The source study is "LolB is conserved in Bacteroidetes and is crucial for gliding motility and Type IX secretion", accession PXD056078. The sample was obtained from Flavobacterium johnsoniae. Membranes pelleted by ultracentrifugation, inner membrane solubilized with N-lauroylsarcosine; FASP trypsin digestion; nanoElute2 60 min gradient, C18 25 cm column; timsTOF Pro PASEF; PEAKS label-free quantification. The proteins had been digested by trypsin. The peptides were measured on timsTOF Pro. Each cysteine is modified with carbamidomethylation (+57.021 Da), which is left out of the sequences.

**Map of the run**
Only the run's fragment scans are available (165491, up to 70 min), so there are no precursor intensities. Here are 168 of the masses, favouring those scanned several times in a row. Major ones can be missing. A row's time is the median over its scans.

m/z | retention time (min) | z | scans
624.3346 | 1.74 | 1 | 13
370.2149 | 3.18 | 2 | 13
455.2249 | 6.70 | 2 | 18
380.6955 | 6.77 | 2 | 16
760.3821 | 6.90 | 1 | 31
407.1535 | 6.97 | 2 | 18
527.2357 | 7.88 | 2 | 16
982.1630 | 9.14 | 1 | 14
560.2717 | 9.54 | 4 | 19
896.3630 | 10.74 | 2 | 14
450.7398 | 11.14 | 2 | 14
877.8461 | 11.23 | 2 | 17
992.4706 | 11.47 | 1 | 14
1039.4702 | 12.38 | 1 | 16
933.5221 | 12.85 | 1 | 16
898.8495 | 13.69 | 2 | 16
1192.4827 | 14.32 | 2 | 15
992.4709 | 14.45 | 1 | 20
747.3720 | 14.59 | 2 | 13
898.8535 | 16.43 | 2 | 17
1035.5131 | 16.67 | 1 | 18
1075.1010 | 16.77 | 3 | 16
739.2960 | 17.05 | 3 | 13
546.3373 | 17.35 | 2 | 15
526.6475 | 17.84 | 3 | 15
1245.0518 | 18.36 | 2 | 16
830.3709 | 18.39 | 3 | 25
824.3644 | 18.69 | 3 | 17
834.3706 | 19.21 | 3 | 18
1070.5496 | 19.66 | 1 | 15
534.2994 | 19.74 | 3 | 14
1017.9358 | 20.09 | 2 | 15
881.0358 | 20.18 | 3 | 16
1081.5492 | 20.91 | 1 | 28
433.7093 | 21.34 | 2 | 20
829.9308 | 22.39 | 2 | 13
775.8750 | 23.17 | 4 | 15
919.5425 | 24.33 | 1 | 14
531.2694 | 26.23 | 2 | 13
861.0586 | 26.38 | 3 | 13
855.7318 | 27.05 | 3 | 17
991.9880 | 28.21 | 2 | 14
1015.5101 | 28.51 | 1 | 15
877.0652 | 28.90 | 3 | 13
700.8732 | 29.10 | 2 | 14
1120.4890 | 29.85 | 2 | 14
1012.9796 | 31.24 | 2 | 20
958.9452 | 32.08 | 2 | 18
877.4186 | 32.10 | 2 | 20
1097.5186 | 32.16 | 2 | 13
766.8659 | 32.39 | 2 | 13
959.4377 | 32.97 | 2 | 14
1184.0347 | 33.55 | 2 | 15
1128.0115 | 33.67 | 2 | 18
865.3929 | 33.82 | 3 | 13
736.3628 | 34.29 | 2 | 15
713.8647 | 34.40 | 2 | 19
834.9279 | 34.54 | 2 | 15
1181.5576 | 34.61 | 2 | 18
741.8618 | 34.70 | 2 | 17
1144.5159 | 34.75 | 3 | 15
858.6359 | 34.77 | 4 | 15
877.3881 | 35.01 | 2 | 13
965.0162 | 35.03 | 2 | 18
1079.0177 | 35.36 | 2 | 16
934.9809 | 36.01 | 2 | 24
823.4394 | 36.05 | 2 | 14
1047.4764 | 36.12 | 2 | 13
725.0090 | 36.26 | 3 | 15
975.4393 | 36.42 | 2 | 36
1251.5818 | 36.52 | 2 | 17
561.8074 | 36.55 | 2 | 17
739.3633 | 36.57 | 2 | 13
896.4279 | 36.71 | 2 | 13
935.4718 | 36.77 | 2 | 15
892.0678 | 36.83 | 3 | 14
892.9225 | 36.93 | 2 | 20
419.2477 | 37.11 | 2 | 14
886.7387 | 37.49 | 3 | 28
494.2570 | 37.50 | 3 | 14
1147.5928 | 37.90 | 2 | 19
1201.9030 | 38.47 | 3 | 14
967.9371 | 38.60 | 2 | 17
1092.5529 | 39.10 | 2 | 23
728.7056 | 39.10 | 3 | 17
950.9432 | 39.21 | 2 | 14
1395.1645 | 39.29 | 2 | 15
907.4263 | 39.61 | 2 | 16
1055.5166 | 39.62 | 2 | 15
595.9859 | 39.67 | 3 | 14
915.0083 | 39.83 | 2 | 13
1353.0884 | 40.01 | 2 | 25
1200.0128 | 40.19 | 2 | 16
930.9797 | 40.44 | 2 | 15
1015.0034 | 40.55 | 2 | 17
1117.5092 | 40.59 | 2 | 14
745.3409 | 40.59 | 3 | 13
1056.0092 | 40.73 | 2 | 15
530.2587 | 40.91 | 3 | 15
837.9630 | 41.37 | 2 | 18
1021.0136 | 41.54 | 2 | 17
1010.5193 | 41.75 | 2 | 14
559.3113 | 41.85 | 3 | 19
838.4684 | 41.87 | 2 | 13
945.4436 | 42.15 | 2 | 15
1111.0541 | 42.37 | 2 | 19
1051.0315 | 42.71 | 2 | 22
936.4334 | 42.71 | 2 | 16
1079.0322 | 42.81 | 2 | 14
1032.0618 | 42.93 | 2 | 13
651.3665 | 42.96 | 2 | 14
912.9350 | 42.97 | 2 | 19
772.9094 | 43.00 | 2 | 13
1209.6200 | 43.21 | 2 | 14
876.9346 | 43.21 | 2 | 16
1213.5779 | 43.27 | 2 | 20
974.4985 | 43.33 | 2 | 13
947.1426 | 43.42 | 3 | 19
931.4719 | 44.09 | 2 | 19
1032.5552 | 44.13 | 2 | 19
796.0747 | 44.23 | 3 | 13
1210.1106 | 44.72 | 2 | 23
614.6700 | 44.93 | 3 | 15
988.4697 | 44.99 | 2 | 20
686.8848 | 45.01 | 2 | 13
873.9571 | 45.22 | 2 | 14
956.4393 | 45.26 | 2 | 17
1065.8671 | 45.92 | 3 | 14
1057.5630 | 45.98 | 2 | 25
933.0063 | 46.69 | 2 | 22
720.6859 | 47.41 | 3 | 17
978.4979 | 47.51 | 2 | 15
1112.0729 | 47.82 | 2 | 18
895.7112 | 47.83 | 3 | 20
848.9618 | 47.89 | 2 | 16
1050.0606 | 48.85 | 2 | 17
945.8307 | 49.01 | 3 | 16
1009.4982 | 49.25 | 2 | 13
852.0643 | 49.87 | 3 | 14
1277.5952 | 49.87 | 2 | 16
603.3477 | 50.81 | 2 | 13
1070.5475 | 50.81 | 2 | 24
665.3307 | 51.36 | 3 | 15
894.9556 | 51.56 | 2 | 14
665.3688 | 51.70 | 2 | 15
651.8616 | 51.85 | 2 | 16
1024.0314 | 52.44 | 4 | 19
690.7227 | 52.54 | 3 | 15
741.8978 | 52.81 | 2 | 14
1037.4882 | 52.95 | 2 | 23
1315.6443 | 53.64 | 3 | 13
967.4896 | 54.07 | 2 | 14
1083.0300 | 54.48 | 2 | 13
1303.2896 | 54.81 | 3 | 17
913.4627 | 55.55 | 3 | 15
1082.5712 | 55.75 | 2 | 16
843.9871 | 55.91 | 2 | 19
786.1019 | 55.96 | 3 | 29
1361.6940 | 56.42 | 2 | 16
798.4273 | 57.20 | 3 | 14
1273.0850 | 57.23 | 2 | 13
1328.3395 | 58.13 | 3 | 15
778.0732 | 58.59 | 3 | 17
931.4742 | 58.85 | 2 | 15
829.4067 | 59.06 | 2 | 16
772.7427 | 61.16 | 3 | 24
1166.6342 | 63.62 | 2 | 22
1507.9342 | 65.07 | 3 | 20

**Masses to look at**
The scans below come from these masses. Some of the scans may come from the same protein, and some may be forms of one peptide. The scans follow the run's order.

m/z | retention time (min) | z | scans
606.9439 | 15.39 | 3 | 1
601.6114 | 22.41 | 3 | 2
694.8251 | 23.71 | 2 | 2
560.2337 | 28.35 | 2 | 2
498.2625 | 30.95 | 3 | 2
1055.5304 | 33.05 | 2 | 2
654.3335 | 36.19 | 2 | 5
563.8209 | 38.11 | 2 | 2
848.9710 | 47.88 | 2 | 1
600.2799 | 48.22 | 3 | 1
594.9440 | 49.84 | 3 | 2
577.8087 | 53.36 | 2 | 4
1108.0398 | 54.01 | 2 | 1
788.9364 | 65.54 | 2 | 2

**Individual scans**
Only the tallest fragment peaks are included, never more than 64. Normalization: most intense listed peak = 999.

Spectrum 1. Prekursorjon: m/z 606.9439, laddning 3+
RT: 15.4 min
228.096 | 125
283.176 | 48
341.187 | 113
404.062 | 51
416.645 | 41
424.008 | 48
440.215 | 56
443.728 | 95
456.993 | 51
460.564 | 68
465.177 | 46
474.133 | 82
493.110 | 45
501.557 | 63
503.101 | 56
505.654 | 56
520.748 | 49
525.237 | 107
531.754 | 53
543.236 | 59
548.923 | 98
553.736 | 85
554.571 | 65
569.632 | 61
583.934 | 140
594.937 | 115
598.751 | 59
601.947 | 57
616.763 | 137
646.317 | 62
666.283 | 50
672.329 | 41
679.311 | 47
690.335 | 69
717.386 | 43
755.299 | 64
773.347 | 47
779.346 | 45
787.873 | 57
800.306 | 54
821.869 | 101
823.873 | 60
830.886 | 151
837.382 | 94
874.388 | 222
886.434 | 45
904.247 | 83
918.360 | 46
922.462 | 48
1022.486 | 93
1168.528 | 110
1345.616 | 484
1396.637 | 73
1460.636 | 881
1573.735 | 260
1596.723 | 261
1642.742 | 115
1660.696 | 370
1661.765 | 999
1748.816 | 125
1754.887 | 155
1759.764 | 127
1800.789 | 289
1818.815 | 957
Fragment matches: 690.335 y5, 837.382 y6 +M[Oxidation], 616.763 y9 2+ +EEH, 1345.616 y10 +L, 1460.636 y11 +D, 1573.735 y12 +L, 830.886 y13 2+ +S, 874.388 y14 2+ +S, 672.329 y5-H2O, 543.236 y8-H2O 2+, 1168.528 y9-CH4SO, 1396.637 y11-CH4SO, 1642.742 y13-H2O, 821.869 y13-H2O 2+, 228.096 b3-H2O, 341.187 b4-H2O, 1818.815 prec
Interpretation: ASSLDLEEHM[Oxidation]EKEER (prob. 99%)
From: Regulator of cell morphogenesis and NO signaling (SAMN05444388_11232, A0A1M6ZMF3)

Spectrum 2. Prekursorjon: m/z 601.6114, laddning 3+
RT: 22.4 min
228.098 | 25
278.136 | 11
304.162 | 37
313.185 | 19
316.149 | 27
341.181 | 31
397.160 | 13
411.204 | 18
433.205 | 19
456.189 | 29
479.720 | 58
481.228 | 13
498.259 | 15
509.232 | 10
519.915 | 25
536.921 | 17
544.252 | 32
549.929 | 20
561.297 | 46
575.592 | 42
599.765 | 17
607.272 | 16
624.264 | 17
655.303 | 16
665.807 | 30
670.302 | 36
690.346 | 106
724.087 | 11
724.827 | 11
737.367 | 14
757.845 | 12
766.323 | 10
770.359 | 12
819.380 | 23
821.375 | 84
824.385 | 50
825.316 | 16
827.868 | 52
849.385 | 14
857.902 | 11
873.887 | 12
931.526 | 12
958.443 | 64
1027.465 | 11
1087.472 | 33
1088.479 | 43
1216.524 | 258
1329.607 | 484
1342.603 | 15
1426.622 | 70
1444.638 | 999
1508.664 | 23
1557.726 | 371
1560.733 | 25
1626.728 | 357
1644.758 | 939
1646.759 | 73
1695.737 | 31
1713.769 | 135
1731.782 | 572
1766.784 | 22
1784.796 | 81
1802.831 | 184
Relative to scan 1, the neutral mass is about 16.00 Da lighter. Shared peaks include scan 1's y5. Moved by the same mass: scan 1's y6 to 821.375, y10 to 1329.607, y11 to 1444.638, y12 to 1557.726.
Fragment matches: 304.162 y2 +ER, 433.205 y3 +E, 561.297 y4 +K, 690.346 y5 +E, 821.375 y6 +M, 958.443 y7 +H, 479.720 y7 2+, 1087.472 y8 +E, 544.252 y8 2+, 1216.524 y9 +E, 1329.607 y10 +L, 1444.638 y11 +D, 1557.726 y12 +L, 519.915 y12 3+, 1644.758 y13 +S, 1731.782 y14 +S, 599.765 y9-H2O 2+, 1426.622 y11-H2O, 770.359 y12-H2O 2+, 1626.728 y13-H2O, 1713.769 y14-H2O, 228.098 b3-H2O, 341.181 b4-H2O, 1802.831 prec, 316.149 internal-SLD, 509.232 internal-LEEH, 1088.479 y8 iso1
Interpretation: ASSLDLEEHMEKEER (prob. 99%)
From: Regulator of cell morphogenesis and NO signaling (SAMN05444388_11232, A0A1M6ZMF3)

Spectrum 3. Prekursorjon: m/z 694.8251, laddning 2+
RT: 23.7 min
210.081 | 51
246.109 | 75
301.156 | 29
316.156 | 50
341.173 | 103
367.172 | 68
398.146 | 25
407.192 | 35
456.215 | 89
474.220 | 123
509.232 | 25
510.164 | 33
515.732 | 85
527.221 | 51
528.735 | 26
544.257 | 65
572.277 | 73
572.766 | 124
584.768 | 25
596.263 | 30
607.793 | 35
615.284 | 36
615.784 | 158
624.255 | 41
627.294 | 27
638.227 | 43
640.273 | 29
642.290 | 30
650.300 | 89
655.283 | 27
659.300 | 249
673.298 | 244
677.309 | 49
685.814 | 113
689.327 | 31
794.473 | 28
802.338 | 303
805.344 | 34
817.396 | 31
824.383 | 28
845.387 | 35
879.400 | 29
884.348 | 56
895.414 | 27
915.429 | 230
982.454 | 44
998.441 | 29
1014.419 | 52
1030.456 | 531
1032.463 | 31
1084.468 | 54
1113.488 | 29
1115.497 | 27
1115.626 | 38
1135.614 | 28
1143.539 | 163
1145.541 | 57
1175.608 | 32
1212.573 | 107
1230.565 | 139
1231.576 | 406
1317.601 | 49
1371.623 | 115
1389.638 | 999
Against scan 2, the neutral mass is about 414.18 Da lighter. Shifted by that mass: that scan's y6 to 407.192 (y3 here), y7 to 544.257 (y4 here), y8 to 673.298 (y5 here), y9 to 802.338 (y6 here), y10 to 915.429 (y7 here).
Fragment matches: 407.192 y3 +MEK, 544.257 y4 +H, 673.298 y5 +E, 802.338 y6 +E, 915.429 y7 +L, 1030.456 y8 +D, 515.732 y8 2+, 1143.539 y9 +L, 572.277 y9 2+, 1230.565 y10 +S, 615.784 y10 2+, 1317.601 y11 +S, 659.300 y11 2+, 246.109 b3 +ASS, 474.220 b5 +LD, 845.387 b8 +LEE, 982.454 b9 +H, 1113.488 b10 +M, 527.221 y4-NH3, 655.283 y5-H2O, 1212.573 y10-H2O, 650.300 y11-H2O 2+, 456.215 b5-H2O, 817.396 a8, 685.814 prec-H2O 2+
Interpretation: ASSLDLEEHMEK (prob. 99%)
From: Regulator of cell morphogenesis and NO signaling (SAMN05444388_11232, A0A1M6ZMF3)

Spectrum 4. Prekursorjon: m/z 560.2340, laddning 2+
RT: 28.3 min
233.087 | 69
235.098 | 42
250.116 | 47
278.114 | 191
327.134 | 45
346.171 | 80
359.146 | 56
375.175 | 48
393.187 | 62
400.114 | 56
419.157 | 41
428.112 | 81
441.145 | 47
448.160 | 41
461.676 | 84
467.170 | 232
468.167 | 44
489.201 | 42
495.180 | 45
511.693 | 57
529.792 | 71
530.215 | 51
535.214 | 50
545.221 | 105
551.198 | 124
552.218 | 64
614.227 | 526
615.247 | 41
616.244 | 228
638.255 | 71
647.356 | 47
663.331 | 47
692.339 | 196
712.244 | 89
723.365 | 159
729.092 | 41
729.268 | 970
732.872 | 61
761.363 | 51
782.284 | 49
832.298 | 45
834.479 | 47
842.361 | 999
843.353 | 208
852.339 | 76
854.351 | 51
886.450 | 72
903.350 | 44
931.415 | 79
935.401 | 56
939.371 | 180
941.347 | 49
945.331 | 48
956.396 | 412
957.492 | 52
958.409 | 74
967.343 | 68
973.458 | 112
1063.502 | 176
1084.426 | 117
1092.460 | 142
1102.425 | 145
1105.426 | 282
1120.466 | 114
Fragment matches: 467.170 y3 +CCK, 729.268 y5 +DF, 842.361 y6 +I, 956.396 y7 +N, 278.114 b2 +YN, 712.244 y5-NH3, 939.371 y7-NH3, 489.201 b4-NH3, 250.116 a2
Interpretation: YNIDFCCK (prob. 99%)
From: Regulator of cell morphogenesis and NO signaling (SAMN05444388_11232, A0A1M6ZMF3)

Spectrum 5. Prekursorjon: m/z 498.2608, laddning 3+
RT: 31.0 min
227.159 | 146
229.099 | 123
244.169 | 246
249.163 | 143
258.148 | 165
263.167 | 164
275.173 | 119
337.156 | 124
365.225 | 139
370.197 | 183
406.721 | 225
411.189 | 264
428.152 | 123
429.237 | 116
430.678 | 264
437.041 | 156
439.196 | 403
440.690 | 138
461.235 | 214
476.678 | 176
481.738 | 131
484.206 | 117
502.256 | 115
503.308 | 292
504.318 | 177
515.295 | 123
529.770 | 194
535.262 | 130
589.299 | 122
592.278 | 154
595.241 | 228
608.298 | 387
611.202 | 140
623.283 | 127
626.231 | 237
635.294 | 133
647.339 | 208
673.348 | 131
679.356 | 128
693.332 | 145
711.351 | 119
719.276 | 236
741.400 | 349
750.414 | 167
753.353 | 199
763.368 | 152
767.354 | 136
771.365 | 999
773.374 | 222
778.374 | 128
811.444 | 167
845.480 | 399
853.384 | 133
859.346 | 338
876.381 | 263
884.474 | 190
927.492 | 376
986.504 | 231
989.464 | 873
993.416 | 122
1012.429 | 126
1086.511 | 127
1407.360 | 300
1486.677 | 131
Fragment matches: 244.169 y2 +PK, 504.318 y4 +LF, 845.480 y7 +NNI, 876.381 b7, 989.464 b8 +I, 370.197 b3-H2O, 859.346 b7-NH3
Interpretation: HIHMENNILFPK (prob. 90%)
From: Regulator of cell morphogenesis and NO signaling (SAMN05444388_11232, A0A1M6ZMF3)

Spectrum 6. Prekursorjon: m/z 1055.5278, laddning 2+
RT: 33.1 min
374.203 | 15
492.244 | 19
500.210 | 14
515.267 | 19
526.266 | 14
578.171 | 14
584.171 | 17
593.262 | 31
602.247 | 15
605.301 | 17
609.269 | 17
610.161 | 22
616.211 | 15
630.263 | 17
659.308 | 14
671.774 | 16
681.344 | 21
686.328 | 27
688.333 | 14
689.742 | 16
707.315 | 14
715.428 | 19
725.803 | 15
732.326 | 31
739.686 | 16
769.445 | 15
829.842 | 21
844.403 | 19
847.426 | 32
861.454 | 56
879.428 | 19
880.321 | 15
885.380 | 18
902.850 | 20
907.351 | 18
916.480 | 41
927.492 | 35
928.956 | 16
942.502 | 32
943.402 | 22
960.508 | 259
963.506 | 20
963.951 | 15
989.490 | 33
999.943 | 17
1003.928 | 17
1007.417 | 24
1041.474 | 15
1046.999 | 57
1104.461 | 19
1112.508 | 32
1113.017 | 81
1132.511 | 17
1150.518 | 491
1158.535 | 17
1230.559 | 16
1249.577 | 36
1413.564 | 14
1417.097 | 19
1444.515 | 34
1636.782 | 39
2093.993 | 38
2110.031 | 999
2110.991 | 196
Fragment matches: 885.380 y7, 1150.518 y10 +PPA, 1249.577 y11 +V, 861.454 b8, 960.508 b9 +V, 1132.511 y10-H2O, 681.344 b7-NH3, 942.502 b9-H2O, 1046.999 prec-NH3 2+, 2110.031 prec
Interpretation: IAALTNNYVPPAEACNTYK (prob. 60%)
From: Regulator of cell morphogenesis and NO signaling (SAMN05444388_11232, A0A1M6ZMF3), if the peptide is right

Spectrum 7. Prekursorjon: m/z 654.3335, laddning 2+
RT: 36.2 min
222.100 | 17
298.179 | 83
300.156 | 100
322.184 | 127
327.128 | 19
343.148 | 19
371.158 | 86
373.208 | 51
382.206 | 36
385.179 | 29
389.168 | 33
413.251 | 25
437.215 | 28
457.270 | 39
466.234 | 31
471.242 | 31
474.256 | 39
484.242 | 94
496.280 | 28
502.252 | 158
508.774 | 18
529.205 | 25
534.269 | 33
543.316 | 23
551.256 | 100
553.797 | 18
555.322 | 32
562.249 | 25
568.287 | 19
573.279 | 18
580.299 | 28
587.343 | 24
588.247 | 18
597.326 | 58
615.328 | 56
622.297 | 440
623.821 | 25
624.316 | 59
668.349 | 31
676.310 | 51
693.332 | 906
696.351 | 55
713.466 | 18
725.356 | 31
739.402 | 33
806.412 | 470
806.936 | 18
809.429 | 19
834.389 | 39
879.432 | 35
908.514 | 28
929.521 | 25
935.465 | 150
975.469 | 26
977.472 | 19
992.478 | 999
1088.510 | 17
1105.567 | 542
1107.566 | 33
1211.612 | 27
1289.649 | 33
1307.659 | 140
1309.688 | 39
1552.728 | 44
Fragment matches: 322.184 y2 +FR, 437.215 y3 +D, 551.256 y4 +N, 622.297 y5 +A, 693.332 y6 +A, 806.412 y7 +I, 935.465 y8 +E, 992.478 y9 +G, 1105.567 y10 +I, 373.208 b4, 502.252 b5 +E, 615.328 b6 +I, 676.310 y6-NH3, 975.469 y9-NH3, 298.179 b3-H2O, 484.242 b5-H2O, 597.326 b6-H2O, 739.402 b8-H2O, 474.256 a5, 587.343 a6, 1307.659 prec, 300.156 internal-IGE
Interpretation: TTIGEIAANDFR (prob. 99%)
From: Regulator of cell morphogenesis and NO signaling (SAMN05444388_11232, A0A1M6ZMF3)

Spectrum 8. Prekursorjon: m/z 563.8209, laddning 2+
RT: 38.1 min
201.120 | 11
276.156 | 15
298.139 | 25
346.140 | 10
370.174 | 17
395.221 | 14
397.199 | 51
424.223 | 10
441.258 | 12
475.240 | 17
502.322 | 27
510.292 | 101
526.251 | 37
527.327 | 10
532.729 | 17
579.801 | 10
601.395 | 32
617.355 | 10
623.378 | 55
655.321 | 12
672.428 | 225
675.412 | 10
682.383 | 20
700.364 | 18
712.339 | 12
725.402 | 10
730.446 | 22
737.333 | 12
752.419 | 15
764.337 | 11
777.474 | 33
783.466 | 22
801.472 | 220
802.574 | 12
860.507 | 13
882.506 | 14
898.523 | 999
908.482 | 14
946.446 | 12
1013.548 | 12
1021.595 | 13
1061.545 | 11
Fragment matches: 276.156 y2 +EK, 502.322 y4 +LI, 601.395 y5 +V, 672.428 y6 +A, 801.472 y7 +E, 898.523 y8 +P, 526.251 b5, 783.466 y7-H2O, 441.258 y8-NH3 2+, 201.120 a2, 298.139 internal-PEA, 510.292 internal-PEAVL, 623.378 internal-PEAVLI
Interpretation: DIPEAVLIEK (prob. 99%)
From: Regulator of cell morphogenesis and NO signaling (SAMN05444388_11232, A0A1M6ZMF3)

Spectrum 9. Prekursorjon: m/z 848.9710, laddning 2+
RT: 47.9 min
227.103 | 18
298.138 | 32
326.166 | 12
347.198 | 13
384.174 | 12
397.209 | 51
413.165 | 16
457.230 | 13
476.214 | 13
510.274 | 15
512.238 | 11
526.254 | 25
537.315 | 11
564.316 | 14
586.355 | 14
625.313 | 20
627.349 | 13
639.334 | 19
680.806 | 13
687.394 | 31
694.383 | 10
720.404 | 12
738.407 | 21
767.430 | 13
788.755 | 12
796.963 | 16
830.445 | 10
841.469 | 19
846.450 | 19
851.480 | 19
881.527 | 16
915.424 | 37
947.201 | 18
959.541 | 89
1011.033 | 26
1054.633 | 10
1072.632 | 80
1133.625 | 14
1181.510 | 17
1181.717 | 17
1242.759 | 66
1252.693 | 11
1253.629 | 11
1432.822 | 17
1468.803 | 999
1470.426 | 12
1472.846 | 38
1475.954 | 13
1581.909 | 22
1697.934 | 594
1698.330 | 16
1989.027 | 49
Against scan 8, this peptide measures about 570.30 Da heavier. Shared peaks include that scan's b5. Shifted by that mass: scan 8's y2 to 846.450 (y7 here), y4 to 1072.632 (y9 here), y8 to 1468.803 (y13 here).
Fragment matches: 347.198 y3 +EAK, 846.450 y7, 959.541 y8 +I, 1072.632 y9 +L, 586.355 y10 2+ +V, 1468.803 y13 +PEA, 1581.909 y14 +I, 326.166 b3 +DIP, 526.254 b5 +EA, 625.313 b6 +V, 738.407 b7 +L, 851.480 b8 +I, 1054.633 y9-H2O, 720.404 b7-H2O, 227.103 internal-PE, 298.138 internal-PEA, 397.209 internal-PEAV
Interpretation: DIPEAVLIEKLEEAK (prob. 98%)
From: Regulator of cell morphogenesis and NO signaling (SAMN05444388_11232, A0A1M6ZMF3)

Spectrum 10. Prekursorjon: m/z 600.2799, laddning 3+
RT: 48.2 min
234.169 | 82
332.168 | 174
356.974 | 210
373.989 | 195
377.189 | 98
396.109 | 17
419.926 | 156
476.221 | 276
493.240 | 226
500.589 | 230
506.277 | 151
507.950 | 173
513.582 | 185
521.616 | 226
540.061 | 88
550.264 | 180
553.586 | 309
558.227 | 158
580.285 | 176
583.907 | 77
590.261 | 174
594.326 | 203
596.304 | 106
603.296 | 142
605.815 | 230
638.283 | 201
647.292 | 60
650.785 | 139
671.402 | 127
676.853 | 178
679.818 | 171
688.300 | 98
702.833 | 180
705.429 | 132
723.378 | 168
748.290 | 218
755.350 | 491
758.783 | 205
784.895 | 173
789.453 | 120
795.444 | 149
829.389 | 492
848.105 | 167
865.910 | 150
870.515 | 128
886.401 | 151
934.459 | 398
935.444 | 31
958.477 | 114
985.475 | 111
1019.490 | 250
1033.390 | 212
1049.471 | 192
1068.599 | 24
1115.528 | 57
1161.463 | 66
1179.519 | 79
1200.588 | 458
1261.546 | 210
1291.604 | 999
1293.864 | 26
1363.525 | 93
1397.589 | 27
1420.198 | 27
Fragment matches: 934.459 y7, 1049.471 y8 +D, 1291.604 y10 +LE, 755.350 y12 2+ +SM, 377.189 b4, 702.833 y11-H2O 2+, 603.296 b6-H2O, 332.168 internal-SML
Interpretation: AAFSMLEDFEM[Oxidation]NLHK (prob. 90%)
From: Regulator of cell morphogenesis and NO signaling (SAMN05444388_11232, A0A1M6ZMF3)

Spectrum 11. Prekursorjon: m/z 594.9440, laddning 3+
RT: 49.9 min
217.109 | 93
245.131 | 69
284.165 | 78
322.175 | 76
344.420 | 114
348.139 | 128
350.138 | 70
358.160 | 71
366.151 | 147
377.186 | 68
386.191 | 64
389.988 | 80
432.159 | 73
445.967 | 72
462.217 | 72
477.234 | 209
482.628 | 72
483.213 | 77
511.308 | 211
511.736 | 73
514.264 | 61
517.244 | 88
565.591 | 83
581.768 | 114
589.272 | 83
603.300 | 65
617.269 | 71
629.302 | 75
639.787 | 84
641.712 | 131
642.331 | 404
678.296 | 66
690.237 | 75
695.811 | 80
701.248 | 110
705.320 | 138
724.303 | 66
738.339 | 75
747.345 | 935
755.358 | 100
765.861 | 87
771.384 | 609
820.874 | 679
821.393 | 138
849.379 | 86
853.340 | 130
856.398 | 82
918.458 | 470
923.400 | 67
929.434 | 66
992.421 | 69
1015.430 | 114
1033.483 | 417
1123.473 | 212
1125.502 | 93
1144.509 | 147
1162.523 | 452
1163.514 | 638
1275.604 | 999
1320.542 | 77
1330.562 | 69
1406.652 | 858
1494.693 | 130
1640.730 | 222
Against scan 10, the neutral mass is about 16.01 Da lighter. The peaks in common include that scan's b4. Moved by the same mass, divided by the ion's charge: that scan's y7 to 918.458, y8 to 1033.483, y10 to 1275.604, y12 2+ to 747.345.
Fragment matches: 511.308 y4, 642.331 y5 +M, 771.384 y6 +E, 386.191 y6 2+, 918.458 y7 +F, 1033.483 y8 +D, 517.244 y8 2+, 1162.523 y9 +E, 581.768 y9 2+, 1275.604 y10 +L, 1406.652 y11 +M, 747.345 y12 2+ +S, 1640.730 y13 +F, 820.874 y13 2+, 856.398 y14 2+ +A, 377.186 b4, 1144.509 y9-H2O, 629.302 y10-H2O 2+, 738.339 y12-H2O 2+, 603.300 b6-H2O, 1123.473 b10-H2O, 589.272 prec-NH3 3+, 245.131 internal-ML, 348.139 internal-FSM-H2O, 358.160 internal-LED, 366.151 internal-FSM
Interpretation: AAFSMLEDFEMNLHK (prob. 99%)
From: Regulator of cell morphogenesis and NO signaling (SAMN05444388_11232, A0A1M6ZMF3)

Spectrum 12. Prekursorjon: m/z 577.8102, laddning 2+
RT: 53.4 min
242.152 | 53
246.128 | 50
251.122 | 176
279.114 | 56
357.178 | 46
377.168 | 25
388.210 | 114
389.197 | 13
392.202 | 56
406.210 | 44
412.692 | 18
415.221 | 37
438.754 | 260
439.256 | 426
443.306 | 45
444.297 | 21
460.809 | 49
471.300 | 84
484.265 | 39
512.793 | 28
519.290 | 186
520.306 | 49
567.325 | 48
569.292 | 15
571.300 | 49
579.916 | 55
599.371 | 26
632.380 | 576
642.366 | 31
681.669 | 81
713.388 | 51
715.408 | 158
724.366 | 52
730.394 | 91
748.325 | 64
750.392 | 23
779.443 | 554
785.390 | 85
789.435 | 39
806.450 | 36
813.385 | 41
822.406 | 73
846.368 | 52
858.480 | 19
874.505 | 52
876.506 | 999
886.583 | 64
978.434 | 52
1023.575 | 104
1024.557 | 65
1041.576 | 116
Fragment matches: 406.210 y3 +QMK, 519.290 y4 +I, 632.380 y5 +I, 779.443 y6 +F, 876.506 y7 +P, 438.754 y7 2+, 1023.575 y8 +F, 279.114 b2 +MF, 251.122 a2, 569.292 prec-NH3 2+, 730.394 internal-PFIIQM
Interpretation: MFPFIIQMK (prob. 99%)
From: Regulator of cell morphogenesis and NO signaling (SAMN05444388_11232, A0A1M6ZMF3)

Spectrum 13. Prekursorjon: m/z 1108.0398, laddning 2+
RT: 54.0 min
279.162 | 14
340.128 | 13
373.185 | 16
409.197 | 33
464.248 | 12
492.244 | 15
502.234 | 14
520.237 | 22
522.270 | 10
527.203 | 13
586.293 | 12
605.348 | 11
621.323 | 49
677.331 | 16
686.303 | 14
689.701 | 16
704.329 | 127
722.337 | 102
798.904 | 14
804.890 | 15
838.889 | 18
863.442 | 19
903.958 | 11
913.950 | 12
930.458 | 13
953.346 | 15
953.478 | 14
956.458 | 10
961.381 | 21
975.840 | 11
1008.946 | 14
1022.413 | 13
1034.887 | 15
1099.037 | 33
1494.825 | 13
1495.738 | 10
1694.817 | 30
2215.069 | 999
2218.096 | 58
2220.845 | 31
Fragment matches: 409.197 y3 +MMK, 522.270 y4 +I, 863.442 y7 +NQV, 520.237 b5, 722.337 b7 +TT, 903.958 y16-H2O 2+, 953.478 y17-H2O 2+, 373.185 b4-H2O, 502.234 b5-H2O, 704.329 b7-H2O, 492.244 a5, 1099.037 prec-H2O 2+, 2215.069 prec
Interpretation: GFSVETTPFGSIENQVIMMK (prob. 90%)
From: Regulator of cell morphogenesis and NO signaling (SAMN05444388_11232, A0A1M6ZMF3)

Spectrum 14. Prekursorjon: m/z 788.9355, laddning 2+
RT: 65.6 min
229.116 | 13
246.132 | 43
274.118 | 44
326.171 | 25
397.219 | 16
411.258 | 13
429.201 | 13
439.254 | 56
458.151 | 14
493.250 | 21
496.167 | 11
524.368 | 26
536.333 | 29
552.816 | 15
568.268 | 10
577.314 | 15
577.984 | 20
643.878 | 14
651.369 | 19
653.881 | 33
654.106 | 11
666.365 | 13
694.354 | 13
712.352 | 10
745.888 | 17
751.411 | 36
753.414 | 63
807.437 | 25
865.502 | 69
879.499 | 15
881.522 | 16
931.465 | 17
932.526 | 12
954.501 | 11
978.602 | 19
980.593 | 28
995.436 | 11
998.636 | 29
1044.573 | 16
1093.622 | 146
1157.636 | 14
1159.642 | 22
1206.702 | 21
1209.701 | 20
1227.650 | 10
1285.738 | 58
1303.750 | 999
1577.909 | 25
Fragment matches: 651.369 y5, 865.502 y7 +LT, 978.602 y8 +L, 1093.622 y9 +D, 1206.702 y10 +L, 1303.750 y11 +P, 274.118 b2 +SW, 1285.738 y11-H2O, 694.354 b6-H2O, 807.437 b7-H2O, 229.116 internal-LD, 326.171 internal-PLD, 439.254 internal-PLDL
Interpretation: SWPLDLLTDYIIK (prob. 99%)
From: Regulator of cell morphogenesis and NO signaling (SAMN05444388_11232, A0A1M6ZMF3)

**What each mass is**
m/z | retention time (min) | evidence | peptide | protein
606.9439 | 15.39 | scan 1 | ASSLDLEEHM[Oxidation]EKEER | Regulator of cell morphogenesis and NO signaling (A0A1M6ZMF3)
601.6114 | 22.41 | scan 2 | ASSLDLEEHMEKEER | Regulator of cell morphogenesis and NO signaling (A0A1M6ZMF3)
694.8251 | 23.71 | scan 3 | ASSLDLEEHMEK | Regulator of cell morphogenesis and NO signaling (A0A1M6ZMF3)
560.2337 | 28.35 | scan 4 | YNIDFCCK | Regulator of cell morphogenesis and NO signaling (A0A1M6ZMF3)
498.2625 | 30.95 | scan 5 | HIHMENNILFPK | Regulator of cell morphogenesis and NO signaling (A0A1M6ZMF3)
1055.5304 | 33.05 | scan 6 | IAALTNNYVPPAEACNTYK (uncertain) | Regulator of cell morphogenesis and NO signaling (A0A1M6ZMF3), if the peptide is right
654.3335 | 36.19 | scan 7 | TTIGEIAANDFR | Regulator of cell morphogenesis and NO signaling (A0A1M6ZMF3)
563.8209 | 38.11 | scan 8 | DIPEAVLIEK | Regulator of cell morphogenesis and NO signaling (A0A1M6ZMF3)
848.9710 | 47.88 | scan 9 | DIPEAVLIEKLEEAK | Regulator of cell morphogenesis and NO signaling (A0A1M6ZMF3)
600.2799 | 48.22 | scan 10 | AAFSMLEDFEM[Oxidation]NLHK | Regulator of cell morphogenesis and NO signaling (A0A1M6ZMF3)
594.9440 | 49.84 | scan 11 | AAFSMLEDFEMNLHK | Regulator of cell morphogenesis and NO signaling (A0A1M6ZMF3)
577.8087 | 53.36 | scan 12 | MFPFIIQMK | Regulator of cell morphogenesis and NO signaling (A0A1M6ZMF3)
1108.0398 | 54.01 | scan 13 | GFSVETTPFGSIENQVIMMK | Regulator of cell morphogenesis and NO signaling (A0A1M6ZMF3)
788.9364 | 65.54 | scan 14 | SWPLDLLTDYIIK | Regulator of cell morphogenesis and NO signaling (A0A1M6ZMF3)

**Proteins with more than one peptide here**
- Scans 1, 2, 3, 4, 5, 7, 8, 9, 10, 11, 12, 13 and 14: 11 peptides of Regulator of cell morphogenesis and NO signaling (SAMN05444388_11232, A0A1M6ZMF3). These scans cover residues 7-18, 26-33, 46-60, 72-84, 124-138, 140-148, 154-173 and 205-231 of its 243 residues. Scan 6 may belong here too.